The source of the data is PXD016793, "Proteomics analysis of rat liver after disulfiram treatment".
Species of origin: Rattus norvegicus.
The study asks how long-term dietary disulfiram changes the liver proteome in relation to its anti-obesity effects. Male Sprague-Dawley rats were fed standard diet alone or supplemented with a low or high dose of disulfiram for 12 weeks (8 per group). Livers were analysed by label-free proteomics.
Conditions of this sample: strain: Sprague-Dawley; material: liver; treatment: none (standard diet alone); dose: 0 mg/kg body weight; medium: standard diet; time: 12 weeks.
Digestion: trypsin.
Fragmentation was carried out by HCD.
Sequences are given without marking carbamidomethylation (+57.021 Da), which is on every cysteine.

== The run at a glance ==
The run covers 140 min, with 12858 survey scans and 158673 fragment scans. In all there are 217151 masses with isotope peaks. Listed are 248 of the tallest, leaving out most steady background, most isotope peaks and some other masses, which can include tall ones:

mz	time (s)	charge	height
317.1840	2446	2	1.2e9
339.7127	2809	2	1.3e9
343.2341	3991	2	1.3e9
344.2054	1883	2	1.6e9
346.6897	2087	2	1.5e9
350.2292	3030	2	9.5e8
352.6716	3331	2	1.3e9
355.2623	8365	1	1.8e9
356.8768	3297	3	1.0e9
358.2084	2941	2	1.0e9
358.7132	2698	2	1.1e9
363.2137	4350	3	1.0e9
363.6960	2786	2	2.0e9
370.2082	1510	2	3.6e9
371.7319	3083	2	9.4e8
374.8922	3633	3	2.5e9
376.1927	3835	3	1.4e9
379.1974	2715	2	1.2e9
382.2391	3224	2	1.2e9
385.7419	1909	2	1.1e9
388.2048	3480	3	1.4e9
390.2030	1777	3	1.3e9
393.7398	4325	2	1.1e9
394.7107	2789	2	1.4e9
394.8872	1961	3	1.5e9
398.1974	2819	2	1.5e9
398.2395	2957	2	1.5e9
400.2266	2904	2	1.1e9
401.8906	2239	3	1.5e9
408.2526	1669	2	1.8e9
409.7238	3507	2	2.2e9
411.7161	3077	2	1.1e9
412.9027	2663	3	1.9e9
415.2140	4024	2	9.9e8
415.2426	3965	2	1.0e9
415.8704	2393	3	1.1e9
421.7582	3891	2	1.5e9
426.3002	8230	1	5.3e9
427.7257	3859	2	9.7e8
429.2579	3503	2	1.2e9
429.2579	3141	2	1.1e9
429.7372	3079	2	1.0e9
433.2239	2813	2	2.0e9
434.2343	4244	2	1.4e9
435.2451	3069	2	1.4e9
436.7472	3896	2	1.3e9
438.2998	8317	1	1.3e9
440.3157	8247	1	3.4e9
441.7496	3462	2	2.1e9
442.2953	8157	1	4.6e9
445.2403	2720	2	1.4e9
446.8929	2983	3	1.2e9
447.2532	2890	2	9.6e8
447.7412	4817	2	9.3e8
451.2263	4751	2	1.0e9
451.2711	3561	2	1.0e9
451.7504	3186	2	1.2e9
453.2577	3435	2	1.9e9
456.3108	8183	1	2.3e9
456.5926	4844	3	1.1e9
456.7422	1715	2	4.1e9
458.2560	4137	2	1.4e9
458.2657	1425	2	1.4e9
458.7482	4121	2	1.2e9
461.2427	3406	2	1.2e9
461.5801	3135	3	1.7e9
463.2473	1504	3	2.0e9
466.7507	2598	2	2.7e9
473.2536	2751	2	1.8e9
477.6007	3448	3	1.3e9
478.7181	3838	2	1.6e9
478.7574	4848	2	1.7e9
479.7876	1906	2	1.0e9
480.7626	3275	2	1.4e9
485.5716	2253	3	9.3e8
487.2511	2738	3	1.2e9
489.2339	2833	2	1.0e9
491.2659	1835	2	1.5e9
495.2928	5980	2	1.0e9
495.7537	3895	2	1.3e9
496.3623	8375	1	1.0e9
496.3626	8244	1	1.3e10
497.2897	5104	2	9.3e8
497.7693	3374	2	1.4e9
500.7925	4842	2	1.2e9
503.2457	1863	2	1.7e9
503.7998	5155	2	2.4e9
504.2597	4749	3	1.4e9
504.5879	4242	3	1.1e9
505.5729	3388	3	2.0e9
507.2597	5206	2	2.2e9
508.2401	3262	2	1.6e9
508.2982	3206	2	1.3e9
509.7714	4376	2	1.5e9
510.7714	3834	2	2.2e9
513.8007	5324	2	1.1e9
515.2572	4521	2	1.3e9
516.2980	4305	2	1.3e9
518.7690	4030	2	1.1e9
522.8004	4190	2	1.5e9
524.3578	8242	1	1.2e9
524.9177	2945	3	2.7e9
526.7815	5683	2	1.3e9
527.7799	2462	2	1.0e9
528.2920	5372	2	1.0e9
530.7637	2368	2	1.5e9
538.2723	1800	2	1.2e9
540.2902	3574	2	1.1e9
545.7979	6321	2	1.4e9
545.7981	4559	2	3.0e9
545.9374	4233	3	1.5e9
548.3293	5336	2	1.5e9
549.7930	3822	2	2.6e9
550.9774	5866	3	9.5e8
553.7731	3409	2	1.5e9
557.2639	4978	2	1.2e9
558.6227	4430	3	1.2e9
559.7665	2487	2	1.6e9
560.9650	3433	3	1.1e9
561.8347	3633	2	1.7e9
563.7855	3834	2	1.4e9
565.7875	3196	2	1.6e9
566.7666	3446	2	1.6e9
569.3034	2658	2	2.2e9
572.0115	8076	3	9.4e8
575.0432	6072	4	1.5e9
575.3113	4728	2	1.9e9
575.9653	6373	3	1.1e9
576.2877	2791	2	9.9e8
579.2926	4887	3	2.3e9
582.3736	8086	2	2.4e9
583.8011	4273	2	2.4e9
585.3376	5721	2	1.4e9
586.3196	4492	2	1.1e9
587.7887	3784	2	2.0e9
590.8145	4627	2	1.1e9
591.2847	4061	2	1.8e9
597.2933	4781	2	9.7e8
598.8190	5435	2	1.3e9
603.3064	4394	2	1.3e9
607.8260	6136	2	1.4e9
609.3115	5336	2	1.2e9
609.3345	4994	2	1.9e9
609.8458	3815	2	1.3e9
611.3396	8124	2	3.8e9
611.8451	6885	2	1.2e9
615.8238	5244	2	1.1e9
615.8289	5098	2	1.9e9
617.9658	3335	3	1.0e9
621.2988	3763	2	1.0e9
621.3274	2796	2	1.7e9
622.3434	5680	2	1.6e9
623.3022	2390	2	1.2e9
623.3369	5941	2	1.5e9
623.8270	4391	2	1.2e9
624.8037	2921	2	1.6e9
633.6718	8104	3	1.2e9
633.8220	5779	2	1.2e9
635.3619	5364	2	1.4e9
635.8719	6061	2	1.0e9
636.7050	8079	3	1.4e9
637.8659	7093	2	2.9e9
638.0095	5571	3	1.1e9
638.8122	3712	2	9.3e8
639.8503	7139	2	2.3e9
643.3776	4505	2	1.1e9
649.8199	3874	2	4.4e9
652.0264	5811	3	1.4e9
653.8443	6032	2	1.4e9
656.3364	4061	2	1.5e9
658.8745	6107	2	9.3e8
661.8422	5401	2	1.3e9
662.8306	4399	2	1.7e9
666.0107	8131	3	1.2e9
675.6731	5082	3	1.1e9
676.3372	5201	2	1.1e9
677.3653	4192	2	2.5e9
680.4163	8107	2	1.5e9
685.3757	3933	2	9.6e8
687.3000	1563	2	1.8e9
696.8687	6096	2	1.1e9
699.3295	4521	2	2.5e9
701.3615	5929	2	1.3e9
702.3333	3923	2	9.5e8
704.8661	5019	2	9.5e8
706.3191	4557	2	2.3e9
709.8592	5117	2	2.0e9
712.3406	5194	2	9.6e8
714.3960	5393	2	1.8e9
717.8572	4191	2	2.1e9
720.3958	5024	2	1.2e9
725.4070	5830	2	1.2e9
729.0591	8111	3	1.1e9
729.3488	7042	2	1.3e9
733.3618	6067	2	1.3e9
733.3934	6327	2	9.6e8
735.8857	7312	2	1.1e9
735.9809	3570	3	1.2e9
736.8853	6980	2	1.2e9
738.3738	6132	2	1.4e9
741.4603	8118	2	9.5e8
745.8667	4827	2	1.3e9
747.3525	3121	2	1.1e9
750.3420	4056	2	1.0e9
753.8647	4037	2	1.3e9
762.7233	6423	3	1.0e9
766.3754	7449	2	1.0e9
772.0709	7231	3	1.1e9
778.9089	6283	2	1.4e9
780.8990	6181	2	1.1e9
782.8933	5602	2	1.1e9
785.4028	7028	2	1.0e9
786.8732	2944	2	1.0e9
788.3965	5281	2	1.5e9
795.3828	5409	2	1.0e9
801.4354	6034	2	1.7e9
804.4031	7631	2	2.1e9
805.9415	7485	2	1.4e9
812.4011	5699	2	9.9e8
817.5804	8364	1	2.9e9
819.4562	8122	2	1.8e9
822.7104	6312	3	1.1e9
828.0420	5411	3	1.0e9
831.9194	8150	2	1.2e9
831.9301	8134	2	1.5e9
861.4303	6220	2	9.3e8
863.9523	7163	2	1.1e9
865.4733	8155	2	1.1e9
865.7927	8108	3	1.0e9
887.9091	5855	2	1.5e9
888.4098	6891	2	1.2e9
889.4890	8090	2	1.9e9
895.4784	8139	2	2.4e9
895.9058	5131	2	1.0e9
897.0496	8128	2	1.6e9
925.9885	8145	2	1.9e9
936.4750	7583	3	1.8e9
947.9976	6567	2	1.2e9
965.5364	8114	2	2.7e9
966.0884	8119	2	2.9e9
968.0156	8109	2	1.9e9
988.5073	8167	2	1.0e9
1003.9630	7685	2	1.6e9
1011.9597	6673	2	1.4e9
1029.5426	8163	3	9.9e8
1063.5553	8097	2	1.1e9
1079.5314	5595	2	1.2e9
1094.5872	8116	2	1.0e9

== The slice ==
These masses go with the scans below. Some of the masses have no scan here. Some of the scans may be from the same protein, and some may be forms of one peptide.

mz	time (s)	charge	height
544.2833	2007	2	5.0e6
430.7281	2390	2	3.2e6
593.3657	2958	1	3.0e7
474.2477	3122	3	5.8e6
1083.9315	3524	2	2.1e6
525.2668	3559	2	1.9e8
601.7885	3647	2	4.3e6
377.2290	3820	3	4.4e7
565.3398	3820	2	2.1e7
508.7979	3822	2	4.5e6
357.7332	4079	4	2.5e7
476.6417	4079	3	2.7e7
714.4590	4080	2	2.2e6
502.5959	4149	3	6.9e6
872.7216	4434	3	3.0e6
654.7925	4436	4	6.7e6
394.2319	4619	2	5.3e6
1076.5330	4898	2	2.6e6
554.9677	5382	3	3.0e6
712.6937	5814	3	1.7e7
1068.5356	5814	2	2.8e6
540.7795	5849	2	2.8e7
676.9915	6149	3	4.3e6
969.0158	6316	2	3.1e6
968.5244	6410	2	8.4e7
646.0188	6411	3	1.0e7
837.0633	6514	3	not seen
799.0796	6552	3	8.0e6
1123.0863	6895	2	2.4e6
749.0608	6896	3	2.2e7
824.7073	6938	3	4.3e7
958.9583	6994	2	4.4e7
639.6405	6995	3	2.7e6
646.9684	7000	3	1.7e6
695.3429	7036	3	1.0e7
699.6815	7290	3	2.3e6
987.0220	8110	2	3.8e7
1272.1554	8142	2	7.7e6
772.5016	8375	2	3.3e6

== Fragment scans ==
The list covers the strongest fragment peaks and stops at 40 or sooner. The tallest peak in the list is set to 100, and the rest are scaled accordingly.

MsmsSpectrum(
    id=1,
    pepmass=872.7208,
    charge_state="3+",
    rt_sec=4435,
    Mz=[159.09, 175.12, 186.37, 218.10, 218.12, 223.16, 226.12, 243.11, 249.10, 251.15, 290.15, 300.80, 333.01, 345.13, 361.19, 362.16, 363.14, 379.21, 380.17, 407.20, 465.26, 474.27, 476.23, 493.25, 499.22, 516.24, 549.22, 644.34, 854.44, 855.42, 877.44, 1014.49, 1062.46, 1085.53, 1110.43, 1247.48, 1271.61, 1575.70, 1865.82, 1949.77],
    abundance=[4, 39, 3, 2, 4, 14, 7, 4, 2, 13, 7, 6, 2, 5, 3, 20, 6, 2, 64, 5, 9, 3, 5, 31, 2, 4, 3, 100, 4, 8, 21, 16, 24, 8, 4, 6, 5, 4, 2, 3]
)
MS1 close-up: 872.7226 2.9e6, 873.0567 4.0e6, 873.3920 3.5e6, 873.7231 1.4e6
Interpreted peaks:
ion	m/z
y1	175.12
y2	290.15
y3	361.19
y4	474.27
y9	877.44
y10	1014.49
y11	1085.53
y12	1271.61
y15	1575.70
y19^2	1062.46
b2	243.11
b3	380.17
b4	493.25
b3-H2O	362.16
b3-NH3	363.14
b4-NH3	476.23
a4	465.26
internal HI-CO	223.16
internal PQ	226.12
internal HI	251.15
internal PQYC	549.22
immonium W	159.09
Leading candidate: NQHIPQYCGSCWAHGSTSALADR
Confidence in the match: very strong

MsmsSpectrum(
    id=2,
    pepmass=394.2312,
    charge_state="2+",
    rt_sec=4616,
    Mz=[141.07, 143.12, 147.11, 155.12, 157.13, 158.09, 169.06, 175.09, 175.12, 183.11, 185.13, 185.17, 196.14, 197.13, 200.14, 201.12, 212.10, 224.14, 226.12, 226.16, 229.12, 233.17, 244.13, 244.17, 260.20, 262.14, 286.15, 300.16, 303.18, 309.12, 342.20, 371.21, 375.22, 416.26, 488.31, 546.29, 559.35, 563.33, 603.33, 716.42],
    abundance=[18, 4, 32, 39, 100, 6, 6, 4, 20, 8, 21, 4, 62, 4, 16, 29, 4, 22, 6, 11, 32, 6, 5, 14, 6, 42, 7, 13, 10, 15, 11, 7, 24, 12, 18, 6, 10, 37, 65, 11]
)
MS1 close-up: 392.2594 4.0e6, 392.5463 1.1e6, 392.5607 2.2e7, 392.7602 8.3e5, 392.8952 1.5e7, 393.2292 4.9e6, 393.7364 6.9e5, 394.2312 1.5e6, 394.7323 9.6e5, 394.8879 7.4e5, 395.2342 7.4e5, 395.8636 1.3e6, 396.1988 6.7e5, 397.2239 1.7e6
Interpreted peaks:
ion	m/z
y1	147.11
y2	262.14
y3	375.22
y4	488.31
y5	603.33
y6	716.42
b2	185.13
b3	300.16
y2-H2O	244.13
a2	157.13
internal LD-CO	201.12
internal LD	229.12
internal LDL	342.20
Leading candidate: ALDLLDK
Confidence in the match: strong
Also possible: ALDLIDK (very weak)

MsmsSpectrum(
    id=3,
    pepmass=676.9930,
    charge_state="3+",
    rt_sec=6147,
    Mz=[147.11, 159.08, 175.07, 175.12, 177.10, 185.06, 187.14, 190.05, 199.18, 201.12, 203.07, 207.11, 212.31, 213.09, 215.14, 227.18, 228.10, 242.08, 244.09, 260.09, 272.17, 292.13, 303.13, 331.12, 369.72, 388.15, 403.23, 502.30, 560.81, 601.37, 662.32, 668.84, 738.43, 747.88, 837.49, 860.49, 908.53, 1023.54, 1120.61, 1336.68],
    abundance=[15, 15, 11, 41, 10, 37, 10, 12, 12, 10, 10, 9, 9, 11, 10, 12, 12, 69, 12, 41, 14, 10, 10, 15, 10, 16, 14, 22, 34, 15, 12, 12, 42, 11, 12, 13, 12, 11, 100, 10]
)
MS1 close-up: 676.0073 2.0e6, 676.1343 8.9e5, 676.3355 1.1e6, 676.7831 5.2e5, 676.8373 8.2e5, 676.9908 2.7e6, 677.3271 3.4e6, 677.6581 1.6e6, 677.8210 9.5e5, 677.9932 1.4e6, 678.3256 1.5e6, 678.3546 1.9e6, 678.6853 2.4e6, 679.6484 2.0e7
Interpreted peaks:
ion	m/z
y1	175.12
y3	403.23
y4	502.30
y5	601.37
y6	738.43
y6^2	369.72
y7	837.49
y8	908.53
y10	1120.61
y10^2	560.81
y12	1336.68
y12^2	668.84
y14^2	747.88
b2	203.07
b3	260.09
b4	331.12
b5	388.15
b2-H2O	185.06
b3-H2O	242.08
a2	175.07
a4	303.13
internal SA	159.08
internal PD	213.09
internal GFS	292.13
Leading candidate: DSGAGFSASEPDAVHVVLDR
Confidence in the match: very strong

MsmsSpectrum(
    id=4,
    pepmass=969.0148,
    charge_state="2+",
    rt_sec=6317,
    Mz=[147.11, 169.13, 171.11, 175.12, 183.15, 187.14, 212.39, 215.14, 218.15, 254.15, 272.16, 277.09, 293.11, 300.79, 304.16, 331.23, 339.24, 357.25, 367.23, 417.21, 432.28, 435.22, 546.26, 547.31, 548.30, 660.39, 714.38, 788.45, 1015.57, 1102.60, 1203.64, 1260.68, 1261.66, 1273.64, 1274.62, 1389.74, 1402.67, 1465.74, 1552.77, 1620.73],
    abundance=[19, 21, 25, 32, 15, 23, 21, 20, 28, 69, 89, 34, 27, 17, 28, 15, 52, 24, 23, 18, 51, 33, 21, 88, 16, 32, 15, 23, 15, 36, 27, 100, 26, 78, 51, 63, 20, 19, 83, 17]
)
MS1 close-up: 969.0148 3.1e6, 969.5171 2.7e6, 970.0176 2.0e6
Interpreted peaks:
ion	m/z
y1	147.11
y2	218.15
y3	331.23
y4	432.28
y5	547.31
y6	660.39
y7	788.45
y9	1015.57
y10	1102.60
y11	1203.64
y12	1260.68
y13	1389.74
y14	1552.77
b2	171.11
b3	272.16
b5	548.30
b3-H2O	254.15
b4-H2O	367.23
internal TI-CO	187.14
internal TI	215.14
internal YE	293.11
internal GTIY	435.22
Leading candidate: IGTIYEGTSNIQLN(deam)TIAK
Confidence in the match: very strong

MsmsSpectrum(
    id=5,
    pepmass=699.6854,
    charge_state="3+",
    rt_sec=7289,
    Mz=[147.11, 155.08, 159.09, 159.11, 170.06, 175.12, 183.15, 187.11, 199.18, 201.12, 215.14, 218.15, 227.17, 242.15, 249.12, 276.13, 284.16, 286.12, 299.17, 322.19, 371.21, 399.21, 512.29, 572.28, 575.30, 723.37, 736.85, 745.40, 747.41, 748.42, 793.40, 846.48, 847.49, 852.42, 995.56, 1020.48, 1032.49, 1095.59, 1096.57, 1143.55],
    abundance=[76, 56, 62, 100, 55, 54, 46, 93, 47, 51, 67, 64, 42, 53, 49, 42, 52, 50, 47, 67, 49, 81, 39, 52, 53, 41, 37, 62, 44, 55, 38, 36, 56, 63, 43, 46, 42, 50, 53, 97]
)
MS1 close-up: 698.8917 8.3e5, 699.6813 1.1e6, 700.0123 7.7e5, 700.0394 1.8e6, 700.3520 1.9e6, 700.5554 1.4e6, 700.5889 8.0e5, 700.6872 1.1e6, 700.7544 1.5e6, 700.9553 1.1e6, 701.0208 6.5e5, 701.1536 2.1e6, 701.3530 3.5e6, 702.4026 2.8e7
Interpreted peaks:
ion	m/z
y1	147.11
y2	218.15
y5	575.30
y7	745.40
b2	187.11
y2-NH3	201.12
a2	159.11
internal IQG	299.17
Leading candidate: SVIQGLFQQGM(ox)M(ox)GIEVEAK
Confidence in the match: strong
Likely interfering peptide: IPGMLIIDTPGHESFSNLR, charge 3, m/z 699.70; its peaks: y1 175.12, b4 399.21, b5 512.29, y7 852.42, y10 1143.55

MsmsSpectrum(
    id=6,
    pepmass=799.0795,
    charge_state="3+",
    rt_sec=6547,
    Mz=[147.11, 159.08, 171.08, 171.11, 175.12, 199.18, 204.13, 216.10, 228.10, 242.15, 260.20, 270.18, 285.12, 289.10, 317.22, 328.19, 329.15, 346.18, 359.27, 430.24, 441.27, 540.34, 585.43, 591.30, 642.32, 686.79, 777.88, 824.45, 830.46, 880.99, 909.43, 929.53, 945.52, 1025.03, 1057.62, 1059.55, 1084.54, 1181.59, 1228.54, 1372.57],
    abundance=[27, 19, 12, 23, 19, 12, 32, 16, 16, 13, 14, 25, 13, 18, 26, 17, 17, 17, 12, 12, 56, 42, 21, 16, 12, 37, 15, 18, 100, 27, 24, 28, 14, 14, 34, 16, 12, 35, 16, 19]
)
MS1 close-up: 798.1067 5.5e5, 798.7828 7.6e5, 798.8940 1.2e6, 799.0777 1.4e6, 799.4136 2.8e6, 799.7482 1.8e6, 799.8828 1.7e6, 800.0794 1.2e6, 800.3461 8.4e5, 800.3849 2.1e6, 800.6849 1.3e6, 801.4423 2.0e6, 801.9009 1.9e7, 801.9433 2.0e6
Interpreted peaks:
ion	m/z
y1	147.11
y2	204.13
y3	317.22
y8	830.46
y9	929.53
y10	1057.62
y15^2	824.45
y16^2	880.99
y18^2	1025.03
b2	159.08
b3-H2O	228.10
b4-H2O	329.15
internal VLG	270.18
Leading candidate: ASSTCQLTFENVKVPETSVLGK
Confidence in the match: strong

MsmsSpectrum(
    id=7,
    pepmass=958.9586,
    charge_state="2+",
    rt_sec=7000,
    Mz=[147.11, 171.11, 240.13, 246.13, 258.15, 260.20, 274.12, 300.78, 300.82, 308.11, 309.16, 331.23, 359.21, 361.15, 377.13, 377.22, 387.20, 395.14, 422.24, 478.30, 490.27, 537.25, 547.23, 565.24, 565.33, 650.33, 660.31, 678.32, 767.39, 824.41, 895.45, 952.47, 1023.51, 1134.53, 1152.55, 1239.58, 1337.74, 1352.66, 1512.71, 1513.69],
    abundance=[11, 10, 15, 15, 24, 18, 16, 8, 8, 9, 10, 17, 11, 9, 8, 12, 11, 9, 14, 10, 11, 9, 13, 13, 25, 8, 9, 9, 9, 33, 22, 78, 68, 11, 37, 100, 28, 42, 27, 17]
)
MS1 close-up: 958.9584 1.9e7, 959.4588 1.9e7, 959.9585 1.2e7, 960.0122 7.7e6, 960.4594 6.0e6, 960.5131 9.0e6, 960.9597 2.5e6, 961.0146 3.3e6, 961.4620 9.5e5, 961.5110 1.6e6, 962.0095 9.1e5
Interpreted peaks:
ion	m/z
y1	147.11
y2	260.20
y3	331.23
y4	478.30
y5	565.33
y7	767.39
y8	824.41
y9	895.45
y10	952.47
y11	1023.51
y12	1152.55
y13	1239.58
y14	1352.66
y15	1512.71
b2	171.11
b3	258.15
b5	565.24
b3-H2O	240.13
b4-H2O	387.20
b5-H2O	547.23
b6-H2O	660.31
a5	537.25
internal CL-CO	246.13
internal CL	274.12
internal FC	308.11
internal CLS	361.15
internal SFC-H2O	377.13
internal SFC	395.14
Leading candidate: LGSFCLSEAGAGSDSFALK
Confidence in the match: very strong

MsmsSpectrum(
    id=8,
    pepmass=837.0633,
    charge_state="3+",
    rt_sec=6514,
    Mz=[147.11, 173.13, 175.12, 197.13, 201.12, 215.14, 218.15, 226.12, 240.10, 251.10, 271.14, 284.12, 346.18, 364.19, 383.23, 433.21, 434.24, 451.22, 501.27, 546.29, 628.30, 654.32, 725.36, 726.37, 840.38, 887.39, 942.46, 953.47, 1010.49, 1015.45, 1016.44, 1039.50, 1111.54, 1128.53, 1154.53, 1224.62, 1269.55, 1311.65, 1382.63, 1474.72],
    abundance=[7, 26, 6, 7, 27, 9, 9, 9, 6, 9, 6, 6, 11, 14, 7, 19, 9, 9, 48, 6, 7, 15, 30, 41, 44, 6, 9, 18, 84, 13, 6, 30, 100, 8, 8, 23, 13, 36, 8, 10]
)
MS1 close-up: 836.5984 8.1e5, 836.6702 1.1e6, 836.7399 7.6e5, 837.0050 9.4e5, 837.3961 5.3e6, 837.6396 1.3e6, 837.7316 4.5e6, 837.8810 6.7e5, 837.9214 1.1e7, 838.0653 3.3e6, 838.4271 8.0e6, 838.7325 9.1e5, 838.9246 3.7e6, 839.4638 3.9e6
Interpreted peaks:
ion	m/z
y1	147.11
b6	628.30
b7	725.36
b8	840.38
Leading candidate: TERPSGPDGEMGVCEKHREPLK
Confidence in the match: very weak
Also possible: VAAEEGANIGLQSIEDSNSNYGNR at M+1 (very weak)

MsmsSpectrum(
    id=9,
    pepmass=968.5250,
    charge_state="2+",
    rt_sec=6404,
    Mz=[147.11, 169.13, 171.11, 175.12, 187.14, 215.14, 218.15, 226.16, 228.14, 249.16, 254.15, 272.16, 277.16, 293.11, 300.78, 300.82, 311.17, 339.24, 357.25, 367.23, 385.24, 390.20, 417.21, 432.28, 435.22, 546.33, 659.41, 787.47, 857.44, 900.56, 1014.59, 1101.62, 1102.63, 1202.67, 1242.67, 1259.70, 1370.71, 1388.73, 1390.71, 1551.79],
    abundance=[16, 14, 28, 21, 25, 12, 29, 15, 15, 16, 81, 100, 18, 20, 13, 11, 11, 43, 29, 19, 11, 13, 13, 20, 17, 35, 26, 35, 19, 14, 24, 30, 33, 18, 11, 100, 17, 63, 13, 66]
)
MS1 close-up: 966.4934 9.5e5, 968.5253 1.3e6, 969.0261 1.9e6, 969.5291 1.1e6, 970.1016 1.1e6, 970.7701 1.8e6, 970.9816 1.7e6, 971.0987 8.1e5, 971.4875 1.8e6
Compared with scan 4, the neutral mass is about 0.98 Da lighter. Recurring here: scan 4's b2, b3, y1, y2 and y4. Shifted by that mass: scan 4's y5 to 546.33, y6 to 659.41, y7 to 787.47, y9 to 1014.59, y10 to 1101.62.
Interpreted peaks:
ion	m/z
y1	147.11
y2	218.15
y4	432.28
y5	546.33
y6	659.41
y7	787.47
y8	900.56
y9	1014.59
y10	1101.62
y11	1202.67
y12	1259.70
y13	1388.73
y14	1551.79
b2	171.11
b3	272.16
b4	385.24
b13	1390.71
y12-NH3	1242.67
y13-H2O	1370.71
b3-H2O	254.15
b4-H2O	367.23
a4	357.25
internal TI-CO	187.14
internal TI	215.14
internal NI	228.14
internal IY-CO	249.16
internal IY	277.16
internal YE	293.11
internal GTIY	435.22
y10+i	1102.63
Leading candidate: IGTIYEGTSNIQLNTIAK
Confidence in the match: very strong

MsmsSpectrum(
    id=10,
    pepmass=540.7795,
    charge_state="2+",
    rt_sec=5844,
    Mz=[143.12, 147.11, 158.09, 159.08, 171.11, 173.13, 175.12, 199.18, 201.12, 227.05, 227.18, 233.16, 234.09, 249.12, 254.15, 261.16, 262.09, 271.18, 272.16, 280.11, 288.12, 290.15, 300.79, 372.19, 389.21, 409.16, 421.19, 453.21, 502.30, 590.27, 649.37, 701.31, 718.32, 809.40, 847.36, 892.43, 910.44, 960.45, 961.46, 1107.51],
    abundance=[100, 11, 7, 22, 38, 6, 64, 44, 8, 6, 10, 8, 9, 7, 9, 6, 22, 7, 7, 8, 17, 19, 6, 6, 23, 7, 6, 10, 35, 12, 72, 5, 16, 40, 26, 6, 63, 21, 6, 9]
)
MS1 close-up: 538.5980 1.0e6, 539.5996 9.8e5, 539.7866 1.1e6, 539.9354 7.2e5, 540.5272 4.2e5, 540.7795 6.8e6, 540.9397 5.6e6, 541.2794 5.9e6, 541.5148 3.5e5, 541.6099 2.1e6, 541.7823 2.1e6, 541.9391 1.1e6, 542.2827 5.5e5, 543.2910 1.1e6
Interpreted peaks:
ion	m/z
y1	175.12
y2	290.15
y3	389.21
y4	502.30
y5	649.37
y6	809.40
y7	910.44
b2	171.11
b3	272.16
y1-NH3	158.09
y3-NH3	372.19
y7-H2O	892.43
b3-H2O	254.15
a2	143.12
internal FL-CO	233.16
internal TC-CO	234.09
internal FL	261.16
internal TC	262.09
internal TCF	409.16
internal CFL	421.19
Leading candidate: GITCFLVDR
Confidence in the match: very strong

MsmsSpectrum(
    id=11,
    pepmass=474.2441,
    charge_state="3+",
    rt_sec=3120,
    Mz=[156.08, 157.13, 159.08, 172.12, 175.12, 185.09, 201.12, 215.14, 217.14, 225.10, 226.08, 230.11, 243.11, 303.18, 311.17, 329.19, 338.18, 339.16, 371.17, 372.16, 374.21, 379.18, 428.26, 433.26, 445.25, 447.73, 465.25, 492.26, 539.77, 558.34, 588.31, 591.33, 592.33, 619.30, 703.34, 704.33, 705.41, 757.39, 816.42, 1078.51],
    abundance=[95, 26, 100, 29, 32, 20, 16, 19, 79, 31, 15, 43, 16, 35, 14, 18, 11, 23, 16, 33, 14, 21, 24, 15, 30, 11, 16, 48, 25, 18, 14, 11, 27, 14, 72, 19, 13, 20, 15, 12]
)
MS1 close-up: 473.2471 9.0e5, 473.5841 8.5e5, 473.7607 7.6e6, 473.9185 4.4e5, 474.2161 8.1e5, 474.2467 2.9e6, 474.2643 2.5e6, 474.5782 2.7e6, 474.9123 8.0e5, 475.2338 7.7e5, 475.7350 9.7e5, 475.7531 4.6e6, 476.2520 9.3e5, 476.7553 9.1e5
Interpreted peaks:
ion	m/z
y1	156.08
y3	371.17
y7	757.39
y8^2	447.73
y10	1078.51
y10^2	539.77
b2	159.08
b3	230.11
Leading candidate: SAALPSHSSVISQH
Confidence in the match: very strong

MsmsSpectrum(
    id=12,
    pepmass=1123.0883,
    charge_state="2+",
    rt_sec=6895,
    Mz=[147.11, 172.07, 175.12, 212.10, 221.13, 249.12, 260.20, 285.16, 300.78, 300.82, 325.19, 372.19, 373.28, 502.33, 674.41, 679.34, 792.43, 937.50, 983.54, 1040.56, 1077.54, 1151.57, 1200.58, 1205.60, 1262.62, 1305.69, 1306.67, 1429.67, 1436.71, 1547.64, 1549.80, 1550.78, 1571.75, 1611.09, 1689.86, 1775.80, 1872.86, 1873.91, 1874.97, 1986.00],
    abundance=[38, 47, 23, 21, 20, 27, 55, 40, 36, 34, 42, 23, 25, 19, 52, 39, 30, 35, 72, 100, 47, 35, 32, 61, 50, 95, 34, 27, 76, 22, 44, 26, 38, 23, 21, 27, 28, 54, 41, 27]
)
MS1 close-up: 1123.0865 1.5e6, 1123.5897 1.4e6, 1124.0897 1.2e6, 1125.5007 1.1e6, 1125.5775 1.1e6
Interpreted peaks:
ion	m/z
y1	147.11
y2	260.20
y3	373.28
y4	502.33
y6	674.41
y9	983.54
y10	1040.56
y12	1305.69
y13	1436.71
y14	1549.80
y17^2	937.50
b2	172.07
b3	285.16
b4	372.19
b10	1077.54
b11	1205.60
b12	1262.62
b15	1571.75
b18	1872.86
b19	1986.00
b7-NH3	679.34
b8-NH3	792.43
internal PN	212.10
internal PNL	325.19
Leading candidate: GNLSPNLLMHQGPPDTAELIK
Confidence in the match: very strong

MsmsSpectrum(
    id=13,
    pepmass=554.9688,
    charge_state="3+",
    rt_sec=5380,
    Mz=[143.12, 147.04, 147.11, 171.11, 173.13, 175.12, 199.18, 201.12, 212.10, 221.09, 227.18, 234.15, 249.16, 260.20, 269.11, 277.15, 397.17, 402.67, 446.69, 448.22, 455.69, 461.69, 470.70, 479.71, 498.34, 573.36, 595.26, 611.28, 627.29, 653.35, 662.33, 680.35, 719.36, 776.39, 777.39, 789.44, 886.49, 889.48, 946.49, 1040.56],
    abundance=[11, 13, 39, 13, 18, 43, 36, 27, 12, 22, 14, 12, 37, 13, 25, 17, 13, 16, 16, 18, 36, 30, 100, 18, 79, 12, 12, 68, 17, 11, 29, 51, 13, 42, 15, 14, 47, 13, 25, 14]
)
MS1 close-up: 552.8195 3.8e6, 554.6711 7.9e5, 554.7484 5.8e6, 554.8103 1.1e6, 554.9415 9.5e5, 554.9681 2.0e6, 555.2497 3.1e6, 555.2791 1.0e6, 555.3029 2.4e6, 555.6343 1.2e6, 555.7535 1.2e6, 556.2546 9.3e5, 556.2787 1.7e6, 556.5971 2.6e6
Compared with scan 12, this peptide measures about 582.28 Da lighter. Shared peaks include that scan's y1, y2 and y10. Shifted by that mass: scan 12's b12 to 680.35 (b6 here).
Interpreted peaks:
ion	m/z
y1	147.11
y2	260.20
y5	573.36
y7	789.44
y8	886.49
y10	1040.56
y12^2	653.35
b2	227.18
b6	680.35
a2	199.18
internal MHQ	397.17
Leading candidate: LLMHQGPPDTAELIK
Confidence in the match: very strong

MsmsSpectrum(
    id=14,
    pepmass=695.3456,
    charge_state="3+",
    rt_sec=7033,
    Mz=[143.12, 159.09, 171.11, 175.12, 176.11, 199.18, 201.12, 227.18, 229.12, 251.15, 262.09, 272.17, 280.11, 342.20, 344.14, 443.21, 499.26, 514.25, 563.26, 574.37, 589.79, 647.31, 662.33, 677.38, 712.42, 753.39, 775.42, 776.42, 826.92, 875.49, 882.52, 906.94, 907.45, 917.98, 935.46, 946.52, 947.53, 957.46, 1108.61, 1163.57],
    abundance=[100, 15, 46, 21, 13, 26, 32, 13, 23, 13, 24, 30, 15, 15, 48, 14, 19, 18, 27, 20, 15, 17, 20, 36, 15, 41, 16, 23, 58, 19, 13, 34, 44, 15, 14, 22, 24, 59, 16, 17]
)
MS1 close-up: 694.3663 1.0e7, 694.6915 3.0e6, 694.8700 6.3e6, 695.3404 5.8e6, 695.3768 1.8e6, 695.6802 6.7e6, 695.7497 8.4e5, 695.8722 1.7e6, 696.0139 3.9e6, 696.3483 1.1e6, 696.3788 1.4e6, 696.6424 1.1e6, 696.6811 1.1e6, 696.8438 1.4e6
Interpreted peaks:
ion	m/z
y1	175.12
y6	677.38
y10^2	589.79
y11^2	647.31
y13^2	753.39
y14^2	826.92
y15^2	906.94
y16^2	957.46
b2	171.11
a2	143.12
internal TC	262.09
y15^2+i	907.45
Leading candidate: GITCFLVDRDTEGFQIGR
Confidence in the match: very strong

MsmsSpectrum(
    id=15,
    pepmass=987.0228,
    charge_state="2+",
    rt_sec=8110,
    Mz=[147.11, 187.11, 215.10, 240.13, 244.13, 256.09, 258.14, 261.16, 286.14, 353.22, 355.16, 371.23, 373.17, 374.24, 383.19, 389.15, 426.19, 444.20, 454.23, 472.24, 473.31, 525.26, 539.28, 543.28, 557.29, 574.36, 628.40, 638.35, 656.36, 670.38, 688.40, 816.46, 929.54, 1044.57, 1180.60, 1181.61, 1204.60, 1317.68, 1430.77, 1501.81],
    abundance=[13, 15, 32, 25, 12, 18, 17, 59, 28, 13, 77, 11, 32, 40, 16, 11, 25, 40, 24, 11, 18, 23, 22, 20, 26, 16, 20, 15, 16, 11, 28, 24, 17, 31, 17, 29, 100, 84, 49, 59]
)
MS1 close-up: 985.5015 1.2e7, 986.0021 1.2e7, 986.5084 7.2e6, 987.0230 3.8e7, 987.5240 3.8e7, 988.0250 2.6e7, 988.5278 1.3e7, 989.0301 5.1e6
Interpreted peaks:
ion	m/z
y1	147.11
y2	261.16
y3	374.24
y4	473.31
y5	574.36
y6	688.40
y7	816.46
y8	929.54
y9	1044.57
y10	1204.60
y11	1317.68
y12	1430.77
y13	1501.81
b2	215.10
b3	286.14
b4	373.17
b5	472.24
b6	543.28
b7	656.36
y2-NH3	244.13
y6-H2O	670.38
b4-H2O	355.16
b5-H2O	454.23
b6-H2O	525.26
b7-H2O	638.35
a2	187.11
a3	258.14
internal LCD	389.15
Leading candidate: VDASVALLCDIQNTVINK
Confidence in the match: very strong

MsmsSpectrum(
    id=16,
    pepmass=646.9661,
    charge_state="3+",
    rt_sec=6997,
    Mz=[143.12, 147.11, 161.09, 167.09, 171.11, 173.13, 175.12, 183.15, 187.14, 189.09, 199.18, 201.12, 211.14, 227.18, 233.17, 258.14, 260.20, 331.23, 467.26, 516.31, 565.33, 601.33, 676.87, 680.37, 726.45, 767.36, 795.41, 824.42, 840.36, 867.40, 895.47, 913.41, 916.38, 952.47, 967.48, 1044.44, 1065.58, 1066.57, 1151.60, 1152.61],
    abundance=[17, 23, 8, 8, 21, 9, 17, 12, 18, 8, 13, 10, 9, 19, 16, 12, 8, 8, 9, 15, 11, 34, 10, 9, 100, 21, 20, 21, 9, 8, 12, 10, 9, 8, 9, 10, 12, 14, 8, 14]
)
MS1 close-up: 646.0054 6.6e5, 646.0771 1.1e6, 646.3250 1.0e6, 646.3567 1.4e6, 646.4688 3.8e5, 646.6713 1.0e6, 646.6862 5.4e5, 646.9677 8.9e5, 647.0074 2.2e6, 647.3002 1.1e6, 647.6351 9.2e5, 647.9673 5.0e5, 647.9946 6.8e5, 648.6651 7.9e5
Relative to scan 7, the neutral mass is about 21.97 Da heavier. The peaks in common include scan 7's b2, b3, y1, y2, y3, y5, y8 and y10.
Interpreted peaks:
ion	m/z
y1	147.11
y2	260.20
y3	331.23
y5	565.33
y6	680.37
y8	824.42
y10	952.47
y18^2	913.41
b2	171.11
b3	258.14
b8	916.38
b10	1044.44
a2	143.12
Leading candidate: LGSFCLSEAGAGSDSFALK + a sodium ion in place of a proton (+21.982 Da) (site open)
Confidence in the match: strong

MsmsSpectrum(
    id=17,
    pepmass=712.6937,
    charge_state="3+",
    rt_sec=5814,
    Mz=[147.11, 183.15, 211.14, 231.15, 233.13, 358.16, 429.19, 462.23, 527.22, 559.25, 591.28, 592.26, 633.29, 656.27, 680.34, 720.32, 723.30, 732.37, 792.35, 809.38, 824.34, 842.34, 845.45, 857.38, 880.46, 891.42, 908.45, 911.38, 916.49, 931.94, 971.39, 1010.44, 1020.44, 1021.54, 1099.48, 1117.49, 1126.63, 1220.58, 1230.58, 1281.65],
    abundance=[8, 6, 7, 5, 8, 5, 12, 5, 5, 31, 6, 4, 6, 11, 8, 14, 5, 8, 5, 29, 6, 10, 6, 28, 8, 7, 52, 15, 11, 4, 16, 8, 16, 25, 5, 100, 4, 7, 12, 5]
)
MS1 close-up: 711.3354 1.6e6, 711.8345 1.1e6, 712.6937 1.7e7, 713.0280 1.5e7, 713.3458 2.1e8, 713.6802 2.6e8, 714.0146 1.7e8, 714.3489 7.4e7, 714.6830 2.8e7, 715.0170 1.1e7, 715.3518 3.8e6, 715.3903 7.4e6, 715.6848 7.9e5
Interpreted peaks:
ion	m/z
y1	147.11
y5	592.26
y6	723.30
y7	824.34
y8	911.38
y9	1010.44
y11	1220.58
b6	732.37
b7	845.45
b8	916.49
b10	1126.63
Leading candidate: KFAQEQIAPLVSTMDENSK
Confidence in the match: very strong
Likely interfering peptide: KFFQEEVIPYHEEWEK, charge 3, m/z 713.35; its peaks: y3 462.23, y4 591.28, b5 680.34, y5 720.32, b6 809.38, y6 857.38, b7 908.45, y7 1020.44, b8 1021.54, y8 1117.49, y9 1230.58, b10 1281.65

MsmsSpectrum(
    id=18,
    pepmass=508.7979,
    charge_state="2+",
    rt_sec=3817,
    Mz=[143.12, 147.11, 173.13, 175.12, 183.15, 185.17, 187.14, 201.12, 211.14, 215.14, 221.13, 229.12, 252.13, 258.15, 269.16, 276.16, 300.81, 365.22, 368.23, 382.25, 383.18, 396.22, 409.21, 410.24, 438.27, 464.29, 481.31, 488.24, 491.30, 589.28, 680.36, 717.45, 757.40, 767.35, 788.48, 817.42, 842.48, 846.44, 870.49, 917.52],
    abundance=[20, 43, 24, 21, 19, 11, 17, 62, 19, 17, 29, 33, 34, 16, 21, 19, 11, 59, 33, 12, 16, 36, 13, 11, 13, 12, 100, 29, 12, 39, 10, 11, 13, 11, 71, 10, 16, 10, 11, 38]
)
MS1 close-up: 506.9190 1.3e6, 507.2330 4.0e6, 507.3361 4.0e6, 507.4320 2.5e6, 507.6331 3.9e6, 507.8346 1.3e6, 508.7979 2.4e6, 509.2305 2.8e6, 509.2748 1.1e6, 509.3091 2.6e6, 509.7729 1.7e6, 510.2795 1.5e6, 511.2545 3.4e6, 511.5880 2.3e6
Interpreted peaks:
ion	m/z
y1	147.11
y6	717.45
y7	788.48
y8	917.52
b2	229.12
b7	757.40
b8	870.49
a2	201.12
a8	842.48
Leading candidate: VEAGRPFIK
Confidence in the match: very strong

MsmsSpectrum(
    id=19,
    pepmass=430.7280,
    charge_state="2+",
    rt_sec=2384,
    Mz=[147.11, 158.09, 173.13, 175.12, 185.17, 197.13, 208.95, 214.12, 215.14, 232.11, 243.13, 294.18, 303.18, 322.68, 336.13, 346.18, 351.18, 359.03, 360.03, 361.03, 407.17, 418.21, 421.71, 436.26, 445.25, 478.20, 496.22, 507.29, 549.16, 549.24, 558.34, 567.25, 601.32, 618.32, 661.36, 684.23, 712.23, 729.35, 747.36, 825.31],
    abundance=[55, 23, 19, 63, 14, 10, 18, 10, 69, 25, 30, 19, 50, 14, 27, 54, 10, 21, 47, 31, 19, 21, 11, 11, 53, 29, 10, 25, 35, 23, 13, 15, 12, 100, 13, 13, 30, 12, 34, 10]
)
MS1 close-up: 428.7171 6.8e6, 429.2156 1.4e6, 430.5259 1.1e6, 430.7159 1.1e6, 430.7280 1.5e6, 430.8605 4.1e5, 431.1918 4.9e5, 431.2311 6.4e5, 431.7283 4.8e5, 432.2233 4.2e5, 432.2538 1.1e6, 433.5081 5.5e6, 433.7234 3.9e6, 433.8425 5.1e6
Interpreted peaks:
ion	m/z
y1	175.12
y3	303.18
y4	418.21
y6	618.32
y7	747.36
b2	243.13
y1-NH3	158.09
y7-H2O	729.35
a2	215.14
Leading candidate: LESIDGAR
Confidence in the match: moderate

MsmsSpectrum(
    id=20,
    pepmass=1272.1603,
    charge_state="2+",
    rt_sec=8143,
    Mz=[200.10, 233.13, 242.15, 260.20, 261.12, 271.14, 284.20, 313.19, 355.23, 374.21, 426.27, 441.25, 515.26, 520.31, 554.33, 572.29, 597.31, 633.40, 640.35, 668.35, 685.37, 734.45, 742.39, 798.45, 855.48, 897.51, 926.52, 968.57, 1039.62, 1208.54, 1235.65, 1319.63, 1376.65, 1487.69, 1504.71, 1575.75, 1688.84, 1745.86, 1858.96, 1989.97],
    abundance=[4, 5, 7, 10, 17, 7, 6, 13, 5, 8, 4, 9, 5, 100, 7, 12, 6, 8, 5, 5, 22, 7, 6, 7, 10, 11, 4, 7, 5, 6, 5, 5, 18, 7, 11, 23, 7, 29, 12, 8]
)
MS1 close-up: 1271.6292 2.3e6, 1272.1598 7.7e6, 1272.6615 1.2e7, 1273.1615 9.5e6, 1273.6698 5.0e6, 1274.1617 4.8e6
Interpreted peaks:
ion	m/z
y2	260.20
y4	520.31
y5	633.40
y6	734.45
y7	897.51
y10	1319.63
y11	1376.65
y12	1504.71
y13	1575.75
y14	1688.84
y15	1745.86
y16	1858.96
y17	1989.97
b3	284.20
b4	355.23
b5	426.27
b6	554.33
b7	685.37
b8	798.45
b9	855.48
b10	968.57
y12-NH3	1487.69
b7-NH3	668.35
internal AQ	200.10
internal PY-CO	233.13
internal GIA	242.15
internal PY	261.12
internal AAQ	271.14
internal LAQ	313.19
internal IPY	374.21
Leading candidate: IGIAAQMLGLAQGCFDYTIPYIK
Confidence in the match: very strong

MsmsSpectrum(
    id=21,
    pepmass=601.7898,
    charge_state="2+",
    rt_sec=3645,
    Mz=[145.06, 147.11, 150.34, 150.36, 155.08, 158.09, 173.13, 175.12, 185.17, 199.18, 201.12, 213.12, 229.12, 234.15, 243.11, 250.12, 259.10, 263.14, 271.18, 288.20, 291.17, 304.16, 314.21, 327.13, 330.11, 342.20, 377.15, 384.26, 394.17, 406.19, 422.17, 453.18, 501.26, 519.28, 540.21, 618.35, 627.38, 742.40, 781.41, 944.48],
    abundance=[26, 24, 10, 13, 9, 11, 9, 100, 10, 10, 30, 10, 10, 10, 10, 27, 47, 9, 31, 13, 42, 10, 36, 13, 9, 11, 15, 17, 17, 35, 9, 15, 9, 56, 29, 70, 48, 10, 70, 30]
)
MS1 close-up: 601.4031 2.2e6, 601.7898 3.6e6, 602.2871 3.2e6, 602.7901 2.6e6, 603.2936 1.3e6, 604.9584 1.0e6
Interpreted peaks:
ion	m/z
y1	147.11
y2	234.15
y3	291.17
y4	406.19
y5	519.28
y6	618.35
y7	781.41
y8	944.48
b2	145.06
b3	259.10
b4	422.17
y5-H2O	501.26
a4	394.17
internal IN(deam)-CO	201.12
internal IN(deam)	229.12
internal YV	263.14
internal YY	327.13
Leading candidate: SGNYYVIN(deam)GSK
Confidence in the match: very strong

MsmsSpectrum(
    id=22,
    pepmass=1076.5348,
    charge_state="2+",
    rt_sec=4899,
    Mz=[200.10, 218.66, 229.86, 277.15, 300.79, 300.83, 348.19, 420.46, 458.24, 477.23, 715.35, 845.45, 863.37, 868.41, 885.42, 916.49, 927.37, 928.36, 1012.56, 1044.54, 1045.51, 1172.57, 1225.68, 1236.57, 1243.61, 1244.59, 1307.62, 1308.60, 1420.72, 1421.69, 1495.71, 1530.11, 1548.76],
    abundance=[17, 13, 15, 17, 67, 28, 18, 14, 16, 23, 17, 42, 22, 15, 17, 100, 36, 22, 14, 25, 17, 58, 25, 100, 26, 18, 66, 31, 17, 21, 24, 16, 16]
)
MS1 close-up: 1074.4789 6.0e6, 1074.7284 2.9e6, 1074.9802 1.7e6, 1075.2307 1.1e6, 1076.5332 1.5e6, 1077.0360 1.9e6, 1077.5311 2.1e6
Relative to scan 17, this peptide measures about 16.00 Da heavier. Recurring here: that scan's b7 and b8. Shifted by that mass: scan 17's y8 to 927.37, y11 to 1236.57.
Interpreted peaks:
ion	m/z
y3	348.19
y4	477.23
y8	927.37
y11	1236.57
y12	1307.62
y13	1420.72
y14	1548.76
b7	845.45
b8	916.49
b11	1225.68
y8-CH4SO	863.37
y11-CH4SO	1172.57
y12-CH4SO	1243.61
b4-NH3	458.24
b6-NH3	715.35
internal AQ	200.10
Leading candidate: KFAQEQIAPLVSTM(ox)DENSK
Confidence in the match: strong

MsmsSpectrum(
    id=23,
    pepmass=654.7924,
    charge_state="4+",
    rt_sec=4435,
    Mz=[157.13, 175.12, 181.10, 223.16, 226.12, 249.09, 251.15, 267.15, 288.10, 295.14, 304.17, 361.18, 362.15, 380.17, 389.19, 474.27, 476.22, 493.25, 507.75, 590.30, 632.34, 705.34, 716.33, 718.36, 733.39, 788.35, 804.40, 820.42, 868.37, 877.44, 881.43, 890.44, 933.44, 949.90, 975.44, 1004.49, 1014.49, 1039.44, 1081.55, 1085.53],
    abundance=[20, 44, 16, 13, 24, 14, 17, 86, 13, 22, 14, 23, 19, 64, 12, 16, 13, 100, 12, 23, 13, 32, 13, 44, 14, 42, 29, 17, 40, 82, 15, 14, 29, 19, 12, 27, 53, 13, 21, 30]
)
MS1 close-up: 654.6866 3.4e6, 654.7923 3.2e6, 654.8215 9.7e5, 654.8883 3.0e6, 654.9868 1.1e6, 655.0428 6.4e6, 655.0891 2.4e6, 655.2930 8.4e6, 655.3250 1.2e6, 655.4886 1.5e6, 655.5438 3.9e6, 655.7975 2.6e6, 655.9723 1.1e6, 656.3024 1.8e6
Same neutral mass as scan 1, in a different charge state and at about the same time. Shared peaks include that scan's b3, b4, y1, y3, y4, y9, y10 and y11.
Interpreted peaks:
ion	m/z
y1	175.12
y3	361.18
y3^2	181.10
y4	474.27
y6	632.34
y7	733.39
y8	820.42
y9	877.44
y10	1014.49
y10^2	507.75
y11	1085.53
y13^2	716.33
y15^2	788.35
y16^2	868.37
y17^2	949.90
b3	380.17
b4	493.25
b5	590.30
b6	718.36
b7	881.43
b4-NH3	476.22
internal HI-CO	223.16
internal PQ	226.12
internal HI	251.15
Leading candidate: NQHIPQYCGSCWAHGSTSALADR
Confidence in the match: very strong

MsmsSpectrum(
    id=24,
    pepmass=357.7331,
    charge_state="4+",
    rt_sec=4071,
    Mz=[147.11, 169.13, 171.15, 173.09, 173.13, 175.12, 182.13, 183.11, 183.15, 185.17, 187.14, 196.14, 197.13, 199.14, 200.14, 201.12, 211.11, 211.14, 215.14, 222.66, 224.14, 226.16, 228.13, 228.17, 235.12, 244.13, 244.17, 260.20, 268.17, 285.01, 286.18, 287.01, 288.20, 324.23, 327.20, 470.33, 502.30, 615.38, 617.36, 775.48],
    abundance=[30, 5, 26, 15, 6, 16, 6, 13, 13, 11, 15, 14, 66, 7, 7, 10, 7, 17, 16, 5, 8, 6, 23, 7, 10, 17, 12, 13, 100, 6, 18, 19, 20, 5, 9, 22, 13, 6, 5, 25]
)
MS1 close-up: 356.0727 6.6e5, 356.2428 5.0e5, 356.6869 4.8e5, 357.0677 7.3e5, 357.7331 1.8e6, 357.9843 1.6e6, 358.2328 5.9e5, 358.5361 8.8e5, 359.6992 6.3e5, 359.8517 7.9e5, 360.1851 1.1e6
Interpreted peaks:
ion	m/z
y1	147.11
y2	260.20
y3^2	187.14
y4	470.33
y7	775.48
y11^2	615.38
b2	199.14
b3	327.20
a2	171.15
internal PLI	324.23
Leading candidate: VVQVVKPHAPLIK
Confidence in the match: very strong

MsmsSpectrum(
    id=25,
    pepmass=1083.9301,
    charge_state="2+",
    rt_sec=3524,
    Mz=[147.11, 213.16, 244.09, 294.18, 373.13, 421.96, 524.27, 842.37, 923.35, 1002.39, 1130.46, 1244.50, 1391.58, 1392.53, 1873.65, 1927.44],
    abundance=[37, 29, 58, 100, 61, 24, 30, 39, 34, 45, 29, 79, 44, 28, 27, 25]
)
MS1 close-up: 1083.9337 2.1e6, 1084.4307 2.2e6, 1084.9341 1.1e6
Interpreted peaks:
ion	m/z
y1	147.11
y2	294.18
y4	524.27
y7	842.37
y8	1002.39
y9	1130.46
y10	1244.50
y11	1391.58
b2	244.09
b3	373.13
b7	923.35
b15	1873.65
Leading candidate: DQECDKFNQCGTCTEFK
Confidence in the match: very strong

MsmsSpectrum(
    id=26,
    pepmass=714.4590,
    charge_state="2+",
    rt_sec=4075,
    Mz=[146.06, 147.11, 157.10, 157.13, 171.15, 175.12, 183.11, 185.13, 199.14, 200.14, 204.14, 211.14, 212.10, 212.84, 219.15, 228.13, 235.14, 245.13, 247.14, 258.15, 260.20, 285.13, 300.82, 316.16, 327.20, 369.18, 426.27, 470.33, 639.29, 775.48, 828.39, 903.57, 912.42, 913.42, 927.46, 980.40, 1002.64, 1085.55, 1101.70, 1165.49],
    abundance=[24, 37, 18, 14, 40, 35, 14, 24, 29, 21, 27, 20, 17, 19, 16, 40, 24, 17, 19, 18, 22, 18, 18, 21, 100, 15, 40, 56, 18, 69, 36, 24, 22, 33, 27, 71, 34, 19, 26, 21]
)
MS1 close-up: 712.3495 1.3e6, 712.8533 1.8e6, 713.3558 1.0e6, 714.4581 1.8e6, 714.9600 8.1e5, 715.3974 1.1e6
The same neutral mass as scan 24, in a different charge state and at about the same time. Shared peaks include scan 24's b2, b3, y1, y2, y4 and y7.
Interpreted peaks:
ion	m/z
y1	147.11
y2	260.20
y4	470.33
y7	775.48
y8	903.57
y9	1002.64
y10	1101.70
b2	199.14
b3	327.20
b4	426.27
a2	171.15
internal VQ-CO	200.14
internal PL	211.14
internal VQ	228.13
Leading candidate: VVQVVKPHAPLIK
Confidence in the match: very strong

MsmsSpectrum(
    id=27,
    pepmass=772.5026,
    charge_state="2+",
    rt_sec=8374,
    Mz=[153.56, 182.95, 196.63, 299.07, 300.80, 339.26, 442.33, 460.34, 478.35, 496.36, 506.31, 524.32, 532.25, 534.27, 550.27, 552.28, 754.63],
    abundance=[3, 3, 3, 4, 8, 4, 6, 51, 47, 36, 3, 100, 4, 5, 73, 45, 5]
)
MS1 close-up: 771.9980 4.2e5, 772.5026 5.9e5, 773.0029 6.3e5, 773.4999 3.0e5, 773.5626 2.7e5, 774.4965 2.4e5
Interpreted peaks: none
Leading candidate: no peptide assigned

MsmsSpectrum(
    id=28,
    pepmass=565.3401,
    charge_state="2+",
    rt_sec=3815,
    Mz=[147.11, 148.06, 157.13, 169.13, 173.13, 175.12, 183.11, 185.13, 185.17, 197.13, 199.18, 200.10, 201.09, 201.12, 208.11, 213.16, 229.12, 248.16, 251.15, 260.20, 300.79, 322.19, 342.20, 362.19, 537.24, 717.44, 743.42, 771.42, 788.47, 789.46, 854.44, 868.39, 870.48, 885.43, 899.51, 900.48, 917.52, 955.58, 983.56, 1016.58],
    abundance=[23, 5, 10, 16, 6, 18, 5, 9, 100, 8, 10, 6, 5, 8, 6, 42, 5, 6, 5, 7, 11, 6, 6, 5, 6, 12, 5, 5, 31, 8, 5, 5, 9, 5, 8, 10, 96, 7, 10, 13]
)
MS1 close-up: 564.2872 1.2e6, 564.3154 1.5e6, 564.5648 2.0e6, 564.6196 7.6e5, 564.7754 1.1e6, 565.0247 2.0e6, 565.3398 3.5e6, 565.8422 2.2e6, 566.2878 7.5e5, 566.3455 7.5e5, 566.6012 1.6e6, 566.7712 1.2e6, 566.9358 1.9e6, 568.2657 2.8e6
Relative to scan 18, this peptide measures about 113.08 Da heavier. The two peak together, so the shorter may have broken off the longer in the ion source. Shared peaks include that scan's y1, y6, y7 and y8. Shifted by that mass: scan 18's b2 to 342.20 (b3 here), b7 to 870.48 (b8 here), b8 to 983.56 (b9 here).
Interpreted peaks:
ion	m/z
y1	147.11
y2	260.20
y6	717.44
y7	788.47
y8	917.52
y9	1016.58
b2	213.16
b3	342.20
b8	870.48
b9	983.56
y8-H2O	899.51
y8-NH3	900.48
a2	185.17
internal EA	201.09
internal VE-CO	201.12
internal VE	229.12
Leading candidate: LVEAGRPFIK
Confidence in the match: very strong

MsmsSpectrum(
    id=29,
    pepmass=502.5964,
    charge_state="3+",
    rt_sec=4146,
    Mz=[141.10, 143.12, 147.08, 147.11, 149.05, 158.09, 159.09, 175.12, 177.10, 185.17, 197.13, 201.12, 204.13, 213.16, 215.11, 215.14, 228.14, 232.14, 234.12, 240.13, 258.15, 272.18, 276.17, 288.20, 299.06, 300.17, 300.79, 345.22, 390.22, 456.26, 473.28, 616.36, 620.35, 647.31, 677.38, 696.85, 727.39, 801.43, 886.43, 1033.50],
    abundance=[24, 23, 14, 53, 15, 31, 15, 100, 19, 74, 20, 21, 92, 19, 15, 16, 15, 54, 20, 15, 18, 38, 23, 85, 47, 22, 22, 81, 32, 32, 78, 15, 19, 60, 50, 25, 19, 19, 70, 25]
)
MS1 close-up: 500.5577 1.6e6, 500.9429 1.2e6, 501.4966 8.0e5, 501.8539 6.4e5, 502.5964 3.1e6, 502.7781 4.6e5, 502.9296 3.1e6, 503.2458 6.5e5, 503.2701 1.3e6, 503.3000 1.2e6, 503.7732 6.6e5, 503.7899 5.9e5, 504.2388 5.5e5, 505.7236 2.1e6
Against scan 14, this peptide measures about 578.25 Da lighter. The peaks in common include scan 14's y1, y6 and y11^2.
Interpreted peaks:
ion	m/z
y1	175.12
y2	232.14
y3	345.22
y4	473.28
y5	620.35
y6	677.38
y11^2	647.31
y12^2	696.85
b2	213.16
b8	886.43
b9	1033.50
y1-NH3	158.09
y2-NH3	215.11
y4-NH3	456.26
a2	185.17
Leading candidate: LVDRDTEGFQIGR
Confidence in the match: very strong

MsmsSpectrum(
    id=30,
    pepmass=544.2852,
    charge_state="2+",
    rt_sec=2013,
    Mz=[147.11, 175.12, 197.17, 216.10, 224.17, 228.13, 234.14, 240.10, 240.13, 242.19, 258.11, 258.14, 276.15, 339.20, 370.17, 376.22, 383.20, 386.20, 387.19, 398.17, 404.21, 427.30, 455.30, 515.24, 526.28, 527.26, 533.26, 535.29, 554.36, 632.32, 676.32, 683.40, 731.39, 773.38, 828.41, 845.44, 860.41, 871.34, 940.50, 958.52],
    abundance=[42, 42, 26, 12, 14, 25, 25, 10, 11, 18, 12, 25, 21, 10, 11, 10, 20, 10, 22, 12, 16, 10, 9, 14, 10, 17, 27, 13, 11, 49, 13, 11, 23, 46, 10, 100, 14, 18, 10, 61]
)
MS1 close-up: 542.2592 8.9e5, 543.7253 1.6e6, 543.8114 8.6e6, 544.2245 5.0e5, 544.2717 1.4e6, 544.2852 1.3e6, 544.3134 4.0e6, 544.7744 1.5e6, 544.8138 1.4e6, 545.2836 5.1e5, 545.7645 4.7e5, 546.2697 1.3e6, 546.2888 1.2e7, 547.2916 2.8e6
Interpreted peaks: none
Leading candidate: no reliable match
Some peaks fit a peptide that may have been co-isolated: KLNVVEQEK, charge 2, m/z 543.81; its peaks: y1 147.11, b2 242.19, y2 276.15, y3 404.21, b4 455.30, y4 533.26, b5 554.36, y5 632.32, y6 731.39, y7 845.44, y8 958.52

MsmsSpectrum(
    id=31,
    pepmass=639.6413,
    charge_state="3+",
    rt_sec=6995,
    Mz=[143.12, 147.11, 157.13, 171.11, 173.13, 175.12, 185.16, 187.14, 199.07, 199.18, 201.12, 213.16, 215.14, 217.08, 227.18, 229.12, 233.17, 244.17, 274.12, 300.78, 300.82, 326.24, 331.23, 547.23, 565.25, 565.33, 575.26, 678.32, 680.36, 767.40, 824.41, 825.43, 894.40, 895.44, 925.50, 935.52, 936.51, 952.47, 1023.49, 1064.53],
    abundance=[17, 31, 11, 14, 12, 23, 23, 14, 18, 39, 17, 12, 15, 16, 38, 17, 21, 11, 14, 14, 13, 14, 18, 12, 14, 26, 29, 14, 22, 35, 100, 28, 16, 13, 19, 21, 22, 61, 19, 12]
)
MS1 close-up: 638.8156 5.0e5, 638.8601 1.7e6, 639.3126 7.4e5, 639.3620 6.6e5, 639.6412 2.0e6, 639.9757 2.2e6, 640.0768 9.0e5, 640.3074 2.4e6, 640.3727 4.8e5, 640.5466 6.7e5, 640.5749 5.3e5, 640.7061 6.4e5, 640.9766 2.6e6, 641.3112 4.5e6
The same neutral mass as scan 7, at another charge and at about the same time. The peaks in common include that scan's b2, b5, y1, y3, y5, y7, y8 and y10.
Interpreted peaks:
ion	m/z
y1	147.11
y3	331.23
y5	565.33
y6	680.36
y7	767.40
y8	824.41
y10	952.47
b2	171.11
b5	565.25
b6	678.32
b8	894.40
b5-H2O	547.23
a2	143.12
internal LS-CO	173.13
internal SE-H2O	199.07
internal LS	201.12
internal SE	217.08
internal CL	274.12
Leading candidate: LGSFCLSEAGAGSDSFALK
Confidence in the match: very strong

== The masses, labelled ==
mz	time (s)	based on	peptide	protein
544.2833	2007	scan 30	no label	-
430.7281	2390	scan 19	LESIDGAR (uncertain)	Gatd1, if the peptide is right
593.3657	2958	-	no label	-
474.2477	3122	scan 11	SAALPSHSSVISQH	Kgd4
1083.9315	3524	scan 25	DQECDKFNQCGTCTEFK	Ctsz
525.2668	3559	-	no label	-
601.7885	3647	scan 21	SGNYYVIN(deam)GSK	Acadsb
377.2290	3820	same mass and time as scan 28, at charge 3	LVEAGRPFIK	Acadsb
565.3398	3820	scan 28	LVEAGRPFIK	Acadsb
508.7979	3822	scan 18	VEAGRPFIK	Acadsb
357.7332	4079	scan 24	VVQVVKPHAPLIK	Kgd4
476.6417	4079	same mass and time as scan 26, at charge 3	VVQVVKPHAPLIK	Kgd4
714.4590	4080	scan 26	VVQVVKPHAPLIK	Kgd4
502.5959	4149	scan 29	LVDRDTEGFQIGR	Acadsb
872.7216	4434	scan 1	NQHIPQYCGSCWAHGSTSALADR	Ctsz
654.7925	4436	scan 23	NQHIPQYCGSCWAHGSTSALADR	Ctsz
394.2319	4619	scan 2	ALDLLDK	Mapk1 (or a close relative)
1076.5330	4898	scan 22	KFAQEQIAPLVSTM(ox)DENSK	Acadsb
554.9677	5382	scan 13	LLMHQGPPDTAELIK	Kgd4
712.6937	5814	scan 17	KFAQEQIAPLVSTMDENSK	Acadsb
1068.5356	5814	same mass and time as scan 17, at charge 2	KFAQEQIAPLVSTMDENSK	Acadsb
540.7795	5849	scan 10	GITCFLVDR	Acadsb
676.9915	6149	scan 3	DSGAGFSASEPDAVHVVLDR	Gatd1
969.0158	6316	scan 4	IGTIYEGTSNIQLN(deam)TIAK	Acadsb
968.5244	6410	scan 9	IGTIYEGTSNIQLNTIAK	Acadsb
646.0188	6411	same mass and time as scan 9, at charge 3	IGTIYEGTSNIQLNTIAK	Acadsb
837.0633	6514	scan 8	TERPSGPDGEMGVCEKHREPLK (only a guess)	-
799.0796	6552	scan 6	ASSTCQLTFENVKVPETSVLGK	Acadsb
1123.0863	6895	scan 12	GNLSPNLLMHQGPPDTAELIK	Kgd4
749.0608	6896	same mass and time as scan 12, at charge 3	GNLSPNLLMHQGPPDTAELIK	Kgd4
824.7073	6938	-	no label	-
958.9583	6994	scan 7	LGSFCLSEAGAGSDSFALK	Acadsb
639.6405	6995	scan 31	LGSFCLSEAGAGSDSFALK	Acadsb
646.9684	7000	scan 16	LGSFCLSEAGAGSDSFALK + a sodium ion in place of a proton (+21.982 Da) (site open)	Acadsb
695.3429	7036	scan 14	GITCFLVDRDTEGFQIGR	Acadsb
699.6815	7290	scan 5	SVIQGLFQQGM(ox)M(ox)GIEVEAK	Acadsb
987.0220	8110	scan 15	VDASVALLCDIQNTVINK	Acadsb
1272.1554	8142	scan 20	IGIAAQMLGLAQGCFDYTIPYIK	Acadsb
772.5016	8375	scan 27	no label	-

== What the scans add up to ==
- Scans 1, 23 and 25: 2 peptides of Cathepsin Z (Ctsz, Q9R1T3). These scans cover residues 84-106 and 163-179 of its 306 residues.
- Scans 4, 5, 6, 7, 9, 10, 14, 15, 16, 17, 18, 20, 21, 22, 28, 29 and 31: 13 peptides of Short/branched chain specific acyl-CoA dehydrogenase, mitochondrial (Acadsb, P70584). These scans cover residues 70-88, 92-110, 131-148, 171-189, 195-205, 231-248, 257-278, 295-317, 356-365 and 409-426 of its 432 residues.
- Scans 11, 12, 13, 24 and 26: 4 peptides of Alpha-ketoglutarate dehydrogenase subunit 4 (Kgd4, A0A8I6AK02). These scans cover residues 64-76, 94-107 and 110-130 of its 155 residues.